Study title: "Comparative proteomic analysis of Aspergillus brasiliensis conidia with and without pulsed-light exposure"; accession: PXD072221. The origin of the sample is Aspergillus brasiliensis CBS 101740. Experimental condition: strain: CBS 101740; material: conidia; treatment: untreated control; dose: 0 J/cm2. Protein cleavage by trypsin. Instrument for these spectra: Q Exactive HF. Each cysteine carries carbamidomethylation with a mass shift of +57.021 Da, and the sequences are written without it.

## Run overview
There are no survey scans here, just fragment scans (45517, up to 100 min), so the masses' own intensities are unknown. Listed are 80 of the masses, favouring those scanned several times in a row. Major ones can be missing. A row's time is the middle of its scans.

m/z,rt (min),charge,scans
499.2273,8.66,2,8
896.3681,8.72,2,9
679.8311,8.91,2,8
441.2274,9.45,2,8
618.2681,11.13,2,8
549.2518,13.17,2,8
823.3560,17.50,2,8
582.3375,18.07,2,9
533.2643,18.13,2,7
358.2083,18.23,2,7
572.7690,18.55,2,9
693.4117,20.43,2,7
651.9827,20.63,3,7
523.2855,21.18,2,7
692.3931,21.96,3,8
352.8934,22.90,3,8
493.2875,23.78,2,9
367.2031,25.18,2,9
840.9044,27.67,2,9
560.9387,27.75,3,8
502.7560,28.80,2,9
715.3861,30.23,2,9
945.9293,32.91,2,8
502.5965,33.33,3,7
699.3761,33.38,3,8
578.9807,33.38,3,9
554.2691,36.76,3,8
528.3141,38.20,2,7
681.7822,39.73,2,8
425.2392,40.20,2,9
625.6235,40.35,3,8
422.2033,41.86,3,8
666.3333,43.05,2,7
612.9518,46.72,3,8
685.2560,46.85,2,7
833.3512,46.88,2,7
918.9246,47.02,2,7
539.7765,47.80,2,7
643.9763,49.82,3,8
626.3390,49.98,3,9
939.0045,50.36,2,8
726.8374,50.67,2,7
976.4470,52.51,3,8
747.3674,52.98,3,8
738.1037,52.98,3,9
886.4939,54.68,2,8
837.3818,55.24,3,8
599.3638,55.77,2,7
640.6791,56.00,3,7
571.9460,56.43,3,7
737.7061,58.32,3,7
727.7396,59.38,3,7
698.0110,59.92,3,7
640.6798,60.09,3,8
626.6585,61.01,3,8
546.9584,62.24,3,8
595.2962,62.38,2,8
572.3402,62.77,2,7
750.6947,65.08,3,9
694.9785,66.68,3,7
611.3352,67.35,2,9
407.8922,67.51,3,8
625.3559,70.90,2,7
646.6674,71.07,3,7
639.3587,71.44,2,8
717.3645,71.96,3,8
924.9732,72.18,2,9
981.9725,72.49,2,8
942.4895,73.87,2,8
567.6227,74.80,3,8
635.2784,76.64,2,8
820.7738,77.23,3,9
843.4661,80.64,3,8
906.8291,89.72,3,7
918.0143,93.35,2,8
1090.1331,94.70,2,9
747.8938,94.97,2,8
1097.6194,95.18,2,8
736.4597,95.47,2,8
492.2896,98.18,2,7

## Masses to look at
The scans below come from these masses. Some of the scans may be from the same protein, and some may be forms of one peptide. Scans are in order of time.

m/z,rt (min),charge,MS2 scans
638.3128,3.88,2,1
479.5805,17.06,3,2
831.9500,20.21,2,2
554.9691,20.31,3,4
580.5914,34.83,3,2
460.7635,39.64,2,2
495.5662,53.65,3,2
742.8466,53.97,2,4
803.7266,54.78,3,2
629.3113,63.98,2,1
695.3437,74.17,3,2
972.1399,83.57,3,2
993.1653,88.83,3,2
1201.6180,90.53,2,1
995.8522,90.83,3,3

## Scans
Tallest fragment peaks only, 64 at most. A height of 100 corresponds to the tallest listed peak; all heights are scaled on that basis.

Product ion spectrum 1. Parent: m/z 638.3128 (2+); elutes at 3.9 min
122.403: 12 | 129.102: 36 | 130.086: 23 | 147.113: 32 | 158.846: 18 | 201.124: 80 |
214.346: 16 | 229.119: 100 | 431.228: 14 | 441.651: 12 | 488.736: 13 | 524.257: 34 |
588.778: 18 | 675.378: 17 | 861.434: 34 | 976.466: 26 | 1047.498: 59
Possible sequences:
1) VEADGEGDRTVK, probability 0.99
Peak identities:
122.403: 12 unassigned | 129.102: 36 y(1)-H2O | 130.086: 23 y(1)-NH3 | 147.113: 32 y(1) | 158.846: 18 unassigned | 201.124: 80 a(2) |
214.346: 16 unassigned | 229.119: 100 b(2) | 431.228: 14 y(8) 2+ | 441.651: 12 unassigned | 488.736: 13 y(9) 2+ | 524.257: 34 y(10) 2+ |
588.778: 18 y(11) 2+ | 675.378: 17 y(6) | 861.434: 34 y(8) | 976.466: 26 y(9) | 1047.498: 59 y(10)

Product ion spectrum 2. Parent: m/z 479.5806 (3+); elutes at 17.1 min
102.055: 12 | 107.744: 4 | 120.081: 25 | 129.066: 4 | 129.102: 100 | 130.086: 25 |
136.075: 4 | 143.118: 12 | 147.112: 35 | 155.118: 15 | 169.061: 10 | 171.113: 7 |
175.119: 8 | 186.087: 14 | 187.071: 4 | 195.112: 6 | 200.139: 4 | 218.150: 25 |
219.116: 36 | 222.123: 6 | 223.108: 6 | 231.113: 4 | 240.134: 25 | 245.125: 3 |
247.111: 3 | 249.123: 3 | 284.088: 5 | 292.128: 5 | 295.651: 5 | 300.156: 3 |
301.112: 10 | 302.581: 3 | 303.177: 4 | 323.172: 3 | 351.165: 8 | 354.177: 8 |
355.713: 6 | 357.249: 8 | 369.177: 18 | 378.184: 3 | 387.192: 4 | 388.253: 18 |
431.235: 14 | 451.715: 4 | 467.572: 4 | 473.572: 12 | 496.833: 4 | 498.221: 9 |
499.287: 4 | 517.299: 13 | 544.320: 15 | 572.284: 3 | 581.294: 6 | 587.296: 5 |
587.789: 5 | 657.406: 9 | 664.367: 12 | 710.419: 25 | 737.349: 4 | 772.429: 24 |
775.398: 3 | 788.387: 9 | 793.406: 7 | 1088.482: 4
Possible sequences:
1) EKEEKEFEGLAK, probability 0.99
Peak identities:
102.055: 12 a(1) | 107.744: 4 unassigned | 120.081: 25 F immonium | 129.066: 4 unassigned | 129.102: 100 y(1)-H2O | 130.086: 25 y(1)-NH3 |
136.075: 4 unassigned | 143.118: 12 unassigned | 147.112: 35 y(1) | 155.118: 15 unassigned | 169.061: 10 unassigned | 171.113: 7 unassigned |
175.119: 8 unassigned | 186.087: 14 unassigned | 187.071: 4 unassigned | 195.112: 6 unassigned | 200.139: 4 y(2)-H2O | 218.150: 25 y(2) |
219.116: 36 unassigned | 222.123: 6 unassigned | 223.108: 6 unassigned | 231.113: 4 unassigned | 240.134: 25 b(2)-H2O | 245.125: 3 unassigned |
247.111: 3 unassigned | 249.123: 3 unassigned | 284.088: 5 unassigned | 292.128: 5 unassigned | 295.651: 5 unassigned | 300.156: 3 int(EGL) |
301.112: 10 unassigned | 302.581: 3 unassigned | 303.177: 4 unassigned | 323.172: 3 unassigned | 351.165: 8 unassigned | 354.177: 8 unassigned |
355.713: 6 unassigned | 357.249: 8 unassigned | 369.177: 18 b(3)-H2O | 378.184: 3 b(6)-H2O 2+ | 387.192: 4 b(3) | 388.253: 18 y(4) |
431.235: 14 unassigned | 451.715: 4 b(7)-H2O 2+ | 467.572: 4 unassigned | 473.572: 12 precursor-H2O 3+ | 496.833: 4 unassigned | 498.221: 9 b(4)-H2O |
499.287: 4 y(5)-H2O | 517.299: 13 y(5) | 544.320: 15 unassigned | 572.284: 3 unassigned | 581.294: 6 y(10)-H2O 2+ | 587.296: 5 unassigned |
587.789: 5 unassigned | 657.406: 9 unassigned | 664.367: 12 y(6) | 710.419: 25 unassigned | 737.349: 4 unassigned | 772.429: 24 unassigned |
775.398: 3 y(7)-H2O | 788.387: 9 unassigned | 793.406: 7 y(7) | 1088.482: 4 b(9)-H2O

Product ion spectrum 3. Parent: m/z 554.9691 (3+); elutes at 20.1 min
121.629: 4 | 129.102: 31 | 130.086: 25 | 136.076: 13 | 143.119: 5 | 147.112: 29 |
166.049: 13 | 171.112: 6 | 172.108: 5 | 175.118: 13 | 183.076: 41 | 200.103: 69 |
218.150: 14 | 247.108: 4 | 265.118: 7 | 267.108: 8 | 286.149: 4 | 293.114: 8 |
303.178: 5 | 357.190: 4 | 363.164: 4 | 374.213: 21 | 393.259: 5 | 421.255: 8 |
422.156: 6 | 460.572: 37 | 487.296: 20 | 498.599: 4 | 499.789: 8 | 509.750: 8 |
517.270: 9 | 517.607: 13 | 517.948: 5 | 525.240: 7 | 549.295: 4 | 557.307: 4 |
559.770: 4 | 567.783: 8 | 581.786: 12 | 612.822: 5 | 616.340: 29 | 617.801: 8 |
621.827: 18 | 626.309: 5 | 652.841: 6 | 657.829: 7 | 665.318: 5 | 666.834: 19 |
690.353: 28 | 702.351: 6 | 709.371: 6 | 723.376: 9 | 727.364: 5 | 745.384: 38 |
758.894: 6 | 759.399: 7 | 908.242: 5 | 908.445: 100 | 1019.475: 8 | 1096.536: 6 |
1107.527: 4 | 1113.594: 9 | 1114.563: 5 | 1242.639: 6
Possible sequences:
1) LGIHEDAQNRPTLAK, probability 0.99
Peak identities:
121.629: 4 unassigned | 129.102: 31 y(1)-H2O | 130.086: 25 y(1)-NH3 | 136.076: 13 unassigned | 143.119: 5 a(2) | 147.112: 29 y(1) |
166.049: 13 unassigned | 171.112: 6 b(2) | 172.108: 5 unassigned | 175.118: 13 unassigned | 183.076: 41 unassigned | 200.103: 69 unassigned |
218.150: 14 y(2) | 247.108: 4 unassigned | 265.118: 7 unassigned | 267.108: 8 unassigned | 286.149: 4 unassigned | 293.114: 8 unassigned |
303.178: 5 unassigned | 357.190: 4 unassigned | 363.164: 4 unassigned | 374.213: 21 unassigned | 393.259: 5 a(4) | 421.255: 8 b(4) |
422.156: 6 unassigned | 460.572: 37 y(12) 3+ | 487.296: 20 unassigned | 498.599: 4 unassigned | 499.789: 8 y(9) 2+ | 509.750: 8 unassigned |
517.270: 9 y(14) 3+ | 517.607: 13 y(14) 3+ iso1 | 517.948: 5 unassigned | 525.240: 7 unassigned | 549.295: 4 precursor-NH3 3+ | 557.307: 4 y(10) 2+ |
559.770: 4 unassigned | 567.783: 8 b(10) 2+ | 581.786: 12 unassigned | 612.822: 5 y(11)-H2O 2+ | 616.340: 29 unassigned | 617.801: 8 unassigned |
621.827: 18 y(11) 2+ | 626.309: 5 unassigned | 652.841: 6 unassigned | 657.829: 7 b(12)-H2O 2+ | 665.318: 5 b(6) | 666.834: 19 b(12) 2+ |
690.353: 28 y(12) 2+ | 702.351: 6 unassigned | 709.371: 6 unassigned | 723.376: 9 b(13) 2+ | 727.364: 5 unassigned | 745.384: 38 unassigned |
758.894: 6 b(14) 2+ | 759.399: 7 b(14) 2+ iso1 | 908.242: 5 unassigned | 908.445: 100 unassigned | 1019.475: 8 unassigned | 1096.536: 6 unassigned |
1107.527: 4 unassigned | 1113.594: 9 y(10) | 1114.563: 5 unassigned | 1242.639: 6 y(11)

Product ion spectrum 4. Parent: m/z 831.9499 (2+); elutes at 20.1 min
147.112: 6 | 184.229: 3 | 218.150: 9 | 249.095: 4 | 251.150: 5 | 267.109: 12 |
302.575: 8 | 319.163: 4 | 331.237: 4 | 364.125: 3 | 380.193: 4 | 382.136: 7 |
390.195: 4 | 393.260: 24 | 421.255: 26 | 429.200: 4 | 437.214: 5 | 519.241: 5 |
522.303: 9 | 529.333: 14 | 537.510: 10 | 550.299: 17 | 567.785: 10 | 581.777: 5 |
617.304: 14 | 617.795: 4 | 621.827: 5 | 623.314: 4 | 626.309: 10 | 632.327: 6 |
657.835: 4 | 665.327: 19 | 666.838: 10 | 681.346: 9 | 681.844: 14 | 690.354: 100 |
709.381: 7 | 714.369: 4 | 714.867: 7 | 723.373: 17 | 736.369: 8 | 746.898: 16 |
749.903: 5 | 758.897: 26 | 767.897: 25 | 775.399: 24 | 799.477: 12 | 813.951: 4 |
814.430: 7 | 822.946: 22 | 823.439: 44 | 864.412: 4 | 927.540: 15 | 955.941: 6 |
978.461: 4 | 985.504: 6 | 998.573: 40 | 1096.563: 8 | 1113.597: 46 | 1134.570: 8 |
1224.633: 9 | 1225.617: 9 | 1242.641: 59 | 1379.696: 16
Same neutral mass as scan 3, in a different charge state and at about the same time. Shared peaks include scan 3's b(13) 2+, b(14) 2+, y(1), y(2), y(10), y(11), y(11) 2+ and y(12) 2+.
Possible sequences:
1) LGIHEDAQNRPTLAK, probability 0.99
Peak identities:
147.112: 6 y(1) | 184.229: 3 unassigned | 218.150: 9 y(2) | 249.095: 4 unassigned | 251.150: 5 int(IH) | 267.109: 12 int(HE) |
302.575: 8 unassigned | 319.163: 4 unassigned | 331.237: 4 y(3) | 364.125: 3 int(HED-H2O) | 380.193: 4 int(IHE) | 382.136: 7 int(HED) |
390.195: 4 unassigned | 393.260: 24 a(4) | 421.255: 26 b(4) | 429.200: 4 unassigned | 437.214: 5 int(GIHE) | 519.241: 5 unassigned |
522.303: 9 a(5) | 529.333: 14 y(5) | 537.510: 10 unassigned | 550.299: 17 b(5) | 567.785: 10 b(10) 2+ | 581.777: 5 unassigned |
617.304: 14 unassigned | 617.795: 4 unassigned | 621.827: 5 y(11) 2+ | 623.314: 4 unassigned | 626.309: 10 unassigned | 632.327: 6 unassigned |
657.835: 4 b(12)-H2O 2+ | 665.327: 19 b(6) | 666.838: 10 b(12) 2+ | 681.346: 9 y(12)-H2O 2+ | 681.844: 14 y(12)-NH3 2+ | 690.354: 100 y(12) 2+ |
709.381: 7 unassigned | 714.369: 4 b(13)-H2O 2+ | 714.867: 7 b(13)-NH3 2+ | 723.373: 17 b(13) 2+ | 736.369: 8 b(7) | 746.898: 16 y(13) 2+ |
749.903: 5 b(14)-H2O 2+ | 758.897: 26 b(14) 2+ | 767.897: 25 unassigned | 775.399: 24 y(14) 2+ | 799.477: 12 y(7) | 813.951: 4 unassigned |
814.430: 7 unassigned | 822.946: 22 precursor-H2O 2+ | 823.439: 44 precursor-NH3 2+ | 864.412: 4 b(8) | 927.540: 15 y(8) | 955.941: 6 unassigned |
978.461: 4 b(9) | 985.504: 6 unassigned | 998.573: 40 y(9) | 1096.563: 8 y(10)-NH3 | 1113.597: 46 y(10) | 1134.570: 8 b(10) |
1224.633: 9 y(11)-H2O | 1225.617: 9 y(11)-NH3 | 1242.641: 59 y(11) | 1379.696: 16 y(12)

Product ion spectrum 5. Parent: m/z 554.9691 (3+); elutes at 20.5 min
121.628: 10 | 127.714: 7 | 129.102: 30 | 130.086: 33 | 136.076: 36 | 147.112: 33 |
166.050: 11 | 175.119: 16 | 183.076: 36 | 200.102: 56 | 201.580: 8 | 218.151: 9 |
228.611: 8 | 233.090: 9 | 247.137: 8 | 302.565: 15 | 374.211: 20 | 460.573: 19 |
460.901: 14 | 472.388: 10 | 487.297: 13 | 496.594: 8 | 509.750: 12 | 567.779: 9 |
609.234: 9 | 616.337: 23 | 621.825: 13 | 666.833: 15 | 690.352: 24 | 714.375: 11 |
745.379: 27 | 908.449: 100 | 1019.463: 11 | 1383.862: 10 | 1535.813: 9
The same precursor as scan 3 and at about the same time. Recurring here: scan 3's b(10) 2+, b(12) 2+, y(1), y(2), y(11) 2+, y(12) 2+ and y(12) 3+.
Possible sequences:
1) LGIHEDAQNRPTLAK, probability 0.90
Peak identities:
121.628: 10 unassigned | 127.714: 7 unassigned | 129.102: 30 y(1)-H2O | 130.086: 33 y(1)-NH3 | 136.076: 36 unassigned | 147.112: 33 y(1) |
166.050: 11 unassigned | 175.119: 16 unassigned | 183.076: 36 unassigned | 200.102: 56 unassigned | 201.580: 8 unassigned | 218.151: 9 y(2) |
228.611: 8 unassigned | 233.090: 9 unassigned | 247.137: 8 unassigned | 302.565: 15 unassigned | 374.211: 20 unassigned | 460.573: 19 y(12) 3+ |
460.901: 14 unassigned | 472.388: 10 unassigned | 487.297: 13 unassigned | 496.594: 8 unassigned | 509.750: 12 unassigned | 567.779: 9 b(10) 2+ |
609.234: 9 unassigned | 616.337: 23 unassigned | 621.825: 13 y(11) 2+ | 666.833: 15 b(12) 2+ | 690.352: 24 y(12) 2+ | 714.375: 11 b(13)-H2O 2+ |
745.379: 27 unassigned | 908.449: 100 unassigned | 1019.463: 11 unassigned | 1383.862: 10 unassigned | 1535.813: 9 unassigned

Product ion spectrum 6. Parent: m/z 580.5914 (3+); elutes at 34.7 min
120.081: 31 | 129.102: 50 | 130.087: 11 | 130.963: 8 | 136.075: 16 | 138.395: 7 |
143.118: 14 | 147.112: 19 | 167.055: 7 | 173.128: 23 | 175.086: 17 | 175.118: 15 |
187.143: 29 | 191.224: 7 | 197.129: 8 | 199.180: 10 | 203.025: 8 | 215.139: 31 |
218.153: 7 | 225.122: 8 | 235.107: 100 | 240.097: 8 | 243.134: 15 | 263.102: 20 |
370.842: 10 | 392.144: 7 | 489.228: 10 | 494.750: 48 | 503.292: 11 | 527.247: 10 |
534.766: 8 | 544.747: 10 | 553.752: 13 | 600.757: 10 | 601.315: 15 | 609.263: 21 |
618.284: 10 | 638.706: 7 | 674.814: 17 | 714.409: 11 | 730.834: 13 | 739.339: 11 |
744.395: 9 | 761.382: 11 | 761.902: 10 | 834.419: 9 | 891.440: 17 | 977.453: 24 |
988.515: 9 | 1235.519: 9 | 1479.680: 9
Possible sequences:
1) DFELEESEEEKAER, probability 0.99
Peak identities:
120.081: 31 F immonium | 129.102: 50 unassigned | 130.087: 11 unassigned | 130.963: 8 unassigned | 136.075: 16 unassigned | 138.395: 7 unassigned |
143.118: 14 unassigned | 147.112: 19 unassigned | 167.055: 7 unassigned | 173.128: 23 unassigned | 175.086: 17 unassigned | 175.118: 15 y(1) |
187.143: 29 unassigned | 191.224: 7 unassigned | 197.129: 8 unassigned | 199.180: 10 unassigned | 203.025: 8 unassigned | 215.139: 31 int(EL-CO) |
218.153: 7 unassigned | 225.122: 8 int(EL-H2O) | 235.107: 100 a(2) | 240.097: 8 unassigned | 243.134: 15 int(EL) | 263.102: 20 b(2) |
370.842: 10 unassigned | 392.144: 7 b(3) | 489.228: 10 y(8) 2+ | 494.750: 48 unassigned | 503.292: 11 y(4) | 527.247: 10 unassigned |
534.766: 8 unassigned | 544.747: 10 y(9)-H2O 2+ | 553.752: 13 y(9) 2+ | 600.757: 10 unassigned | 601.315: 15 unassigned | 609.263: 21 y(10)-H2O 2+ |
618.284: 10 unassigned | 638.706: 7 unassigned | 674.814: 17 y(11) 2+ | 714.409: 11 unassigned | 730.834: 13 unassigned | 739.339: 11 y(12) 2+ |
744.395: 9 unassigned | 761.382: 11 y(6) | 761.902: 10 unassigned | 834.419: 9 unassigned | 891.440: 17 unassigned | 977.453: 24 y(8) |
988.515: 9 unassigned | 1235.519: 9 y(10) | 1479.680: 9 unassigned

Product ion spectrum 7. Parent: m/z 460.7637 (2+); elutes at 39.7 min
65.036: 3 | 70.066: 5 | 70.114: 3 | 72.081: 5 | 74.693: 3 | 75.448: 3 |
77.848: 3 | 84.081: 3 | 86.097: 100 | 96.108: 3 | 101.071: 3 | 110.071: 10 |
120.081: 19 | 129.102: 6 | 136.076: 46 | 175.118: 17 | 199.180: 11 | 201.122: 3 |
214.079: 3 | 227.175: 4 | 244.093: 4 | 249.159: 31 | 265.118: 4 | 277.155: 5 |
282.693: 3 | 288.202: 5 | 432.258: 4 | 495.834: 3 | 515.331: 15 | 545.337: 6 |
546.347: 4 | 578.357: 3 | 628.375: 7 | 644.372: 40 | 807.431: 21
Possible sequences:
1) IYENILR, probability 0.98
Peak identities:
65.036: 3 unassigned | 70.066: 5 unassigned | 70.114: 3 unassigned | 72.081: 5 unassigned | 74.693: 3 unassigned | 75.448: 3 unassigned |
77.848: 3 unassigned | 84.081: 3 unassigned | 86.097: 100 L/I immonium | 96.108: 3 unassigned | 101.071: 3 unassigned | 110.071: 10 unassigned |
120.081: 19 unassigned | 129.102: 6 unassigned | 136.076: 46 Y immonium | 175.118: 17 y(1) | 199.180: 11 int(IL-CO) | 201.122: 3 unassigned |
214.079: 3 unassigned | 227.175: 4 int(IL) | 244.093: 4 int(EN) | 249.159: 31 a(2) | 265.118: 4 unassigned | 277.155: 5 b(2) |
282.693: 3 unassigned | 288.202: 5 y(2) | 432.258: 4 unassigned | 495.834: 3 unassigned | 515.331: 15 y(4) | 545.337: 6 unassigned |
546.347: 4 unassigned | 578.357: 3 unassigned | 628.375: 7 unassigned | 644.372: 40 y(5) | 807.431: 21 y(6)

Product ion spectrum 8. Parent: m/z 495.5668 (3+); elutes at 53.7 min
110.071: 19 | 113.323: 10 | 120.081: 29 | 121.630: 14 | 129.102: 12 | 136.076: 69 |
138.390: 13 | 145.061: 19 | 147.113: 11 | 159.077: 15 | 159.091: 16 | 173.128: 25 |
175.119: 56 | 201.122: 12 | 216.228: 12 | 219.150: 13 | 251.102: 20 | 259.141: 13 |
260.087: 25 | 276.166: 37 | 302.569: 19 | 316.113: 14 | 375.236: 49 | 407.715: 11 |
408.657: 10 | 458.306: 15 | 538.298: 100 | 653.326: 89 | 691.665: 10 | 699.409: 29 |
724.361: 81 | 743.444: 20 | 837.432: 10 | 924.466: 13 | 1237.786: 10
Possible sequences:
1) SGDEATSLADYVTR, probability 0.99
Peak identities:
110.071: 19 unassigned | 113.323: 10 unassigned | 120.081: 29 unassigned | 121.630: 14 unassigned | 129.102: 12 unassigned | 136.076: 69 Y immonium |
138.390: 13 unassigned | 145.061: 19 b(2) | 147.113: 11 unassigned | 159.077: 15 unassigned | 159.091: 16 unassigned | 173.128: 25 int(SL-CO) |
175.119: 56 y(1) | 201.122: 12 int(SL) | 216.228: 12 unassigned | 219.150: 13 unassigned | 251.102: 20 unassigned | 259.141: 13 y(2)-NH3 |
260.087: 25 b(3) | 276.166: 37 y(2) | 302.569: 19 unassigned | 316.113: 14 int(DEA) | 375.236: 49 y(3) | 407.715: 11 unassigned |
408.657: 10 unassigned | 458.306: 15 unassigned | 538.298: 100 y(4) | 653.326: 89 y(5) | 691.665: 10 unassigned | 699.409: 29 unassigned |
724.361: 81 y(6) | 743.444: 20 unassigned | 837.432: 10 unassigned | 924.466: 13 unassigned | 1237.786: 10 unassigned

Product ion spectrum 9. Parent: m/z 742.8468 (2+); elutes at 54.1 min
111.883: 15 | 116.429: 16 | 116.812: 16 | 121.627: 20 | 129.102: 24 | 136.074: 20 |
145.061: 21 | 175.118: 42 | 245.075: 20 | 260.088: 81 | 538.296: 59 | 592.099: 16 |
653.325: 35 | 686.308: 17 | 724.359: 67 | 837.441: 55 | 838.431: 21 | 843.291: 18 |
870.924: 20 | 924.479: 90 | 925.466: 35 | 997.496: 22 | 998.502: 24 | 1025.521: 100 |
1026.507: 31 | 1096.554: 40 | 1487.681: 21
The same neutral mass as scan 8, in a different charge state and at about the same time. Shared peaks include scan 8's b(2), b(3), y(1), y(4), y(5) and y(6).
Possible sequences:
1) SGDEATSLADYVTR, probability 0.99
Peak identities:
111.883: 15 unassigned | 116.429: 16 unassigned | 116.812: 16 unassigned | 121.627: 20 unassigned | 129.102: 24 unassigned | 136.074: 20 Y immonium |
145.061: 21 b(2) | 175.118: 42 y(1) | 245.075: 20 int(DE) | 260.088: 81 b(3) | 538.296: 59 y(4) | 592.099: 16 unassigned |
653.325: 35 y(5) | 686.308: 17 unassigned | 724.359: 67 y(6) | 837.441: 55 y(7) | 838.431: 21 unassigned | 843.291: 18 unassigned |
870.924: 20 unassigned | 924.479: 90 y(8) | 925.466: 35 unassigned | 997.496: 22 unassigned | 998.502: 24 unassigned | 1025.521: 100 y(9) |
1026.507: 31 unassigned | 1096.554: 40 y(10) | 1487.681: 21 unassigned

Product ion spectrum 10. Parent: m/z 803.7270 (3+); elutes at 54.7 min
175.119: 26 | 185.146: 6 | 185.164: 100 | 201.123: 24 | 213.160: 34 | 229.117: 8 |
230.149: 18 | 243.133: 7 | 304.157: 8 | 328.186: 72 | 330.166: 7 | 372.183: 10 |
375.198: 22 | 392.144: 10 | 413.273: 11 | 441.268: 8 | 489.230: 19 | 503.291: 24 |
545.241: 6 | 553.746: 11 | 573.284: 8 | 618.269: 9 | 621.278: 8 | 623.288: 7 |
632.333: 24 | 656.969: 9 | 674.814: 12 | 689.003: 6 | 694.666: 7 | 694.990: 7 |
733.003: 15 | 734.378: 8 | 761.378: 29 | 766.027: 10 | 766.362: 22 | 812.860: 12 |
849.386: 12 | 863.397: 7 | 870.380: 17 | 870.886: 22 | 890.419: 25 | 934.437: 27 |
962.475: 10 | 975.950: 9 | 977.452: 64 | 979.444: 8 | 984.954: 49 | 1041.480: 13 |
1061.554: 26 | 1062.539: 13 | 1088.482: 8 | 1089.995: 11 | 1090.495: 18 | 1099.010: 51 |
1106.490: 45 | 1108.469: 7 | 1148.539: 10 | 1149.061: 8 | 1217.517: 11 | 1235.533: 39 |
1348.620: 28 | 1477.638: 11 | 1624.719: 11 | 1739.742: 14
Relative to scan 6, the neutral mass is about 669.41 Da heavier. Shared peaks include that scan's y(1), y(4), y(6), y(8), y(8) 2+, y(9) 2+, y(10) and y(11) 2+. Moved by the same mass: that scan's b(3) to 1061.55 (b(9) here).
Possible sequences:
1) LVDITKDFELEESEEEKAER, probability 0.99
Peak identities:
175.119: 26 y(1) | 185.146: 6 unassigned | 185.164: 100 a(2) | 201.123: 24 int(DI-CO) | 213.160: 34 b(2) | 229.117: 8 int(DI) |
230.149: 18 int(TK) | 243.133: 7 int(EL) | 304.157: 8 y(2) | 328.186: 72 b(3) | 330.166: 7 int(DIT) | 372.183: 10 y(6)-H2O 2+ |
375.198: 22 y(3) | 392.144: 10 int(DFE) | 413.273: 11 a(4) | 441.268: 8 b(4) | 489.230: 19 y(8) 2+ | 503.291: 24 y(4) |
545.241: 6 y(9)-NH3 2+ | 553.746: 11 y(9) 2+ | 573.284: 8 unassigned | 618.269: 9 y(10) 2+ | 621.278: 8 unassigned | 623.288: 7 unassigned |
632.333: 24 y(5) | 656.969: 9 unassigned | 674.814: 12 y(11) 2+ | 689.003: 6 unassigned | 694.666: 7 y(17) 3+ | 694.990: 7 unassigned |
733.003: 15 y(18) 3+ | 734.378: 8 unassigned | 761.378: 29 y(6) | 766.027: 10 y(19) 3+ | 766.362: 22 y(19) 3+ iso1 | 812.860: 12 y(13) 2+ |
849.386: 12 unassigned | 863.397: 7 unassigned | 870.380: 17 y(14) 2+ | 870.886: 22 y(14) 2+ iso1 | 890.419: 25 y(7) | 934.437: 27 y(15) 2+ |
962.475: 10 unassigned | 975.950: 9 y(16)-H2O 2+ | 977.452: 64 y(8) | 979.444: 8 unassigned | 984.954: 49 y(16) 2+ | 1041.480: 13 y(17) 2+ |
1061.554: 26 b(9) | 1062.539: 13 unassigned | 1088.482: 8 y(9)-H2O | 1089.995: 11 y(18)-H2O 2+ | 1090.495: 18 y(18)-NH3 2+ | 1099.010: 51 y(18) 2+ |
1106.490: 45 y(9) | 1108.469: 7 unassigned | 1148.539: 10 y(19) 2+ | 1149.061: 8 unassigned | 1217.517: 11 y(10)-H2O | 1235.533: 39 y(10) |
1348.620: 28 y(11) | 1477.638: 11 y(12) | 1624.719: 11 y(13) | 1739.742: 14 y(14)

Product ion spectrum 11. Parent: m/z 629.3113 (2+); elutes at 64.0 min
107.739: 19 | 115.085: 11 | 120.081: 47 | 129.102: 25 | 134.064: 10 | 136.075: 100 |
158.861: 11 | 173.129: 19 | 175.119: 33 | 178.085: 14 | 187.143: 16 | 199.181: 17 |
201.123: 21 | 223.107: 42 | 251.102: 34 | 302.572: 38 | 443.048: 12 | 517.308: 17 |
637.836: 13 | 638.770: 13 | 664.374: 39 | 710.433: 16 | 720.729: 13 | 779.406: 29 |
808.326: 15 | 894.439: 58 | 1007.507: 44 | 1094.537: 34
Possible sequences:
1) YSLDDFTLQR, probability 0.99
Peak identities:
107.739: 19 unassigned | 115.085: 11 unassigned | 120.081: 47 F immonium | 129.102: 25 unassigned | 134.064: 10 unassigned | 136.075: 100 Y immonium |
158.861: 11 unassigned | 173.129: 19 int(SL-CO) | 175.119: 33 y(1) | 178.085: 14 unassigned | 187.143: 16 unassigned | 199.181: 17 unassigned |
201.123: 21 int(SL) | 223.107: 42 a(2) | 251.102: 34 b(2) | 302.572: 38 unassigned | 443.048: 12 unassigned | 517.308: 17 y(4) |
637.836: 13 unassigned | 638.770: 13 unassigned | 664.374: 39 y(5) | 710.433: 16 unassigned | 720.729: 13 unassigned | 779.406: 29 y(6) |
808.326: 15 unassigned | 894.439: 58 y(7) | 1007.507: 44 y(8) | 1094.537: 34 y(9)

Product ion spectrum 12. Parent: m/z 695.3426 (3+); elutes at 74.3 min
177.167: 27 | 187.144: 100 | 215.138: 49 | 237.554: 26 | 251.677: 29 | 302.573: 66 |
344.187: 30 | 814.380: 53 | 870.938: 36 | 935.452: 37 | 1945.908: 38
Possible sequences:
1) TLELFTEIAEDREQFDK, probability 0.60
2) another sequence or form, probability 0.40
Peak identities:
177.167: 27 unassigned | 187.144: 100 a(2) | 215.138: 49 b(2) | 237.554: 26 unassigned | 251.677: 29 unassigned | 302.573: 66 unassigned |
344.187: 30 b(3) | 814.380: 53 y(13) 2+ | 870.938: 36 y(14) 2+ | 935.452: 37 y(15) 2+ | 1945.908: 38 unassigned

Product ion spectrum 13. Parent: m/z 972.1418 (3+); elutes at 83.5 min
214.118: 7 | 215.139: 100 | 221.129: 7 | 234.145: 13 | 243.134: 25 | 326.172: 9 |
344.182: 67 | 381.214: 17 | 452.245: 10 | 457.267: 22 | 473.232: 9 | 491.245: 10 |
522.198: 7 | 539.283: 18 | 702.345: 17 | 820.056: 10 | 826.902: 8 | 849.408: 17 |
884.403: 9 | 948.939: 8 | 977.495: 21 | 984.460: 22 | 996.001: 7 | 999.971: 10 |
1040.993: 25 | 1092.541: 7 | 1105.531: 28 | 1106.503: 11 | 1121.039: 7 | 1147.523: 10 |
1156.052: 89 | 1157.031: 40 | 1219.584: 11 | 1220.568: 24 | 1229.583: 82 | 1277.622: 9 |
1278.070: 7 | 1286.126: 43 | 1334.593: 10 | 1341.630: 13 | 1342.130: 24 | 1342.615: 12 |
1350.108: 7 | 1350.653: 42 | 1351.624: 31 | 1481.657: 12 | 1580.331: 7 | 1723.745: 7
Possible sequences:
1) TLELFTEIAEDREQFDKFYSAFSK, probability 0.99
Peak identities:
214.118: 7 unassigned | 215.139: 100 b(2) | 221.129: 7 unassigned | 234.145: 13 y(2) | 243.134: 25 int(LE) | 326.172: 9 b(3)-H2O |
344.182: 67 b(3) | 381.214: 17 y(3) | 452.245: 10 y(4) | 457.267: 22 b(4) | 473.232: 9 unassigned | 491.245: 10 unassigned |
522.198: 7 unassigned | 539.283: 18 y(5) | 702.345: 17 y(6) | 820.056: 10 unassigned | 826.902: 8 y(13) 2+ | 849.408: 17 y(7) |
884.403: 9 unassigned | 948.939: 8 y(15) 2+ | 977.495: 21 y(8) | 984.460: 22 y(16) 2+ | 996.001: 7 unassigned | 999.971: 10 unassigned |
1040.993: 25 y(17) 2+ | 1092.541: 7 y(9) | 1105.531: 28 y(18) 2+ | 1106.503: 11 unassigned | 1121.039: 7 unassigned | 1147.523: 10 y(19)-NH3 2+ |
1156.052: 89 y(19) 2+ | 1157.031: 40 unassigned | 1219.584: 11 unassigned | 1220.568: 24 y(20)-H2O 2+ | 1229.583: 82 y(20) 2+ | 1277.622: 9 y(21)-NH3 2+ |
1278.070: 7 unassigned | 1286.126: 43 y(21) 2+ | 1334.593: 10 unassigned | 1341.630: 13 y(22)-H2O 2+ | 1342.130: 24 y(22)-NH3 2+ | 1342.615: 12 unassigned |
1350.108: 7 unassigned | 1350.653: 42 y(22) 2+ | 1351.624: 31 unassigned | 1481.657: 12 unassigned | 1580.331: 7 unassigned | 1723.745: 7 unassigned

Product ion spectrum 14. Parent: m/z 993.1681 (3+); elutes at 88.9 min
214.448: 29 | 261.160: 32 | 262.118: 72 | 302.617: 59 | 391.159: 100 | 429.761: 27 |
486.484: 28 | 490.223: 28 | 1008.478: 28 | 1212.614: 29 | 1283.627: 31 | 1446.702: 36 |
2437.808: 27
Possible sequences:
1) NFEVLFLVDPIDEYAFTQLKEFDGK, probability 0.90
Peak identities:
214.448: 29 unassigned | 261.160: 32 unassigned | 262.118: 72 b(2) | 302.617: 59 unassigned | 391.159: 100 b(3) | 429.761: 27 unassigned |
486.484: 28 unassigned | 490.223: 28 b(4) | 1008.478: 28 y(17) 2+ | 1212.614: 29 y(10) | 1283.627: 31 y(11) | 1446.702: 36 y(12) |
2437.808: 27 unassigned

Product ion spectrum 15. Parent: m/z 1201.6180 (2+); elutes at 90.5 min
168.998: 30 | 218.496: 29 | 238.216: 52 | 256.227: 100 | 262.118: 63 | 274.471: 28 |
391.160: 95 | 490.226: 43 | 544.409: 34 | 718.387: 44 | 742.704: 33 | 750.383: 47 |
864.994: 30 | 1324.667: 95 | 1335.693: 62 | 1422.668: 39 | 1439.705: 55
Possible sequences:
1) NFEVLFLVDPIDEYAFTQLK at M+1, probability 0.90
Peak identities:
168.998: 30 unassigned | 218.496: 29 unassigned | 238.216: 52 unassigned | 256.227: 100 unassigned | 262.118: 63 b(2) | 274.471: 28 unassigned |
391.160: 95 b(3) | 490.226: 43 b(4) | 544.409: 34 unassigned | 718.387: 44 unassigned | 742.704: 33 unassigned | 750.383: 47 b(6) |
864.994: 30 unassigned | 1324.667: 95 y(11) | 1335.693: 62 unassigned | 1422.668: 39 y(12)-NH3 | 1439.705: 55 y(12)

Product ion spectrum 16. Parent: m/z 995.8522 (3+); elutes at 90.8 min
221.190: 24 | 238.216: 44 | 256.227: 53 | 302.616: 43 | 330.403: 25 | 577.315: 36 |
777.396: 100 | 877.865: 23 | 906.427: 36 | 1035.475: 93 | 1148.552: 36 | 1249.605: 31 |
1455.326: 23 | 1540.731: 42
Possible sequences:
1) SITQLLFETSLLVSGFTIEEPASFAER, probability 0.60
2) another sequence or form, probability 0.40
Peak identities:
221.190: 24 unassigned | 238.216: 44 unassigned | 256.227: 53 unassigned | 302.616: 43 unassigned | 330.403: 25 unassigned | 577.315: 36 unassigned |
777.396: 100 y(7) | 877.865: 23 unassigned | 906.427: 36 y(8) | 1035.475: 93 y(9) | 1148.552: 36 y(10) | 1249.605: 31 y(11) |
1455.326: 23 unassigned | 1540.731: 42 y(14)

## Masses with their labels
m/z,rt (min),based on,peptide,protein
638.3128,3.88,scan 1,VEADGEGDRTVK,Histidine kinase/HSP90-like ATPase domain-containing protein (A0A1L9UCE4)
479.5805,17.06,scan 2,EKEEKEFEGLAK,Histidine kinase/HSP90-like ATPase domain-containing protein (A0A1L9UCE4)
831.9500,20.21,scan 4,LGIHEDAQNRPTLAK,Histidine kinase/HSP90-like ATPase domain-containing protein (A0A1L9UCE4)
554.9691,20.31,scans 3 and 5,LGIHEDAQNRPTLAK,Histidine kinase/HSP90-like ATPase domain-containing protein (A0A1L9UCE4)
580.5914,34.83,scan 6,DFELEESEEEKAER,Histidine kinase/HSP90-like ATPase domain-containing protein (A0A1L9UCE4)
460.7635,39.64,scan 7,IYENILR,cAMP-dependent protein kinase (A0A1L9UXK0)
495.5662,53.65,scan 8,SGDEATSLADYVTR,Histidine kinase/HSP90-like ATPase domain-containing protein (A0A1L9UCE4)
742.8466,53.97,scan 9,SGDEATSLADYVTR,Histidine kinase/HSP90-like ATPase domain-containing protein (A0A1L9UCE4)
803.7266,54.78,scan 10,LVDITKDFELEESEEEKAER,Histidine kinase/HSP90-like ATPase domain-containing protein (A0A1L9UCE4)
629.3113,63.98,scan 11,YSLDDFTLQR,cAMP-dependent protein kinase (A0A1L9UXK0)
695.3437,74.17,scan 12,TLELFTEIAEDREQFDK (uncertain),"Histidine kinase/HSP90-like ATPase domain-containing protein (A0A1L9UCE4), if the peptide is right"
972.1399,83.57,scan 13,TLELFTEIAEDREQFDKFYSAFSK,Histidine kinase/HSP90-like ATPase domain-containing protein (A0A1L9UCE4)
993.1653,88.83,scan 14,NFEVLFLVDPIDEYAFTQLKEFDGK,Histidine kinase/HSP90-like ATPase domain-containing protein (A0A1L9UCE4)
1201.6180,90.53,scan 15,NFEVLFLVDPIDEYAFTQLK at M+1,Histidine kinase/HSP90-like ATPase domain-containing protein (A0A1L9UCE4)
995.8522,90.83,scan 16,SITQLLFETSLLVSGFTIEEPASFAER (uncertain),"Histidine kinase/HSP90-like ATPase domain-containing protein (A0A1L9UCE4), if the peptide is right"

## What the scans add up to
- Scans 1, 2, 3, 4, 5, 6, 8, 9, 10, 13, 14 and 15: 9 peptides of Histidine kinase/HSP90-like ATPase domain-containing protein (ASPBRDRAFT_131464, A0A1L9UCE4). These scans cover residues 394-417, 421-435, 444-457, 489-513, 515-546 and 623-634 of its 702 residues. Scans 12 and 16 may belong here too.
- Scans 7 and 11: 2 peptides of cAMP-dependent protein kinase (ASPBRDRAFT_405588, A0A1L9UXK0). These scans cover residues 162-171 and 371-377 of its 478 residues.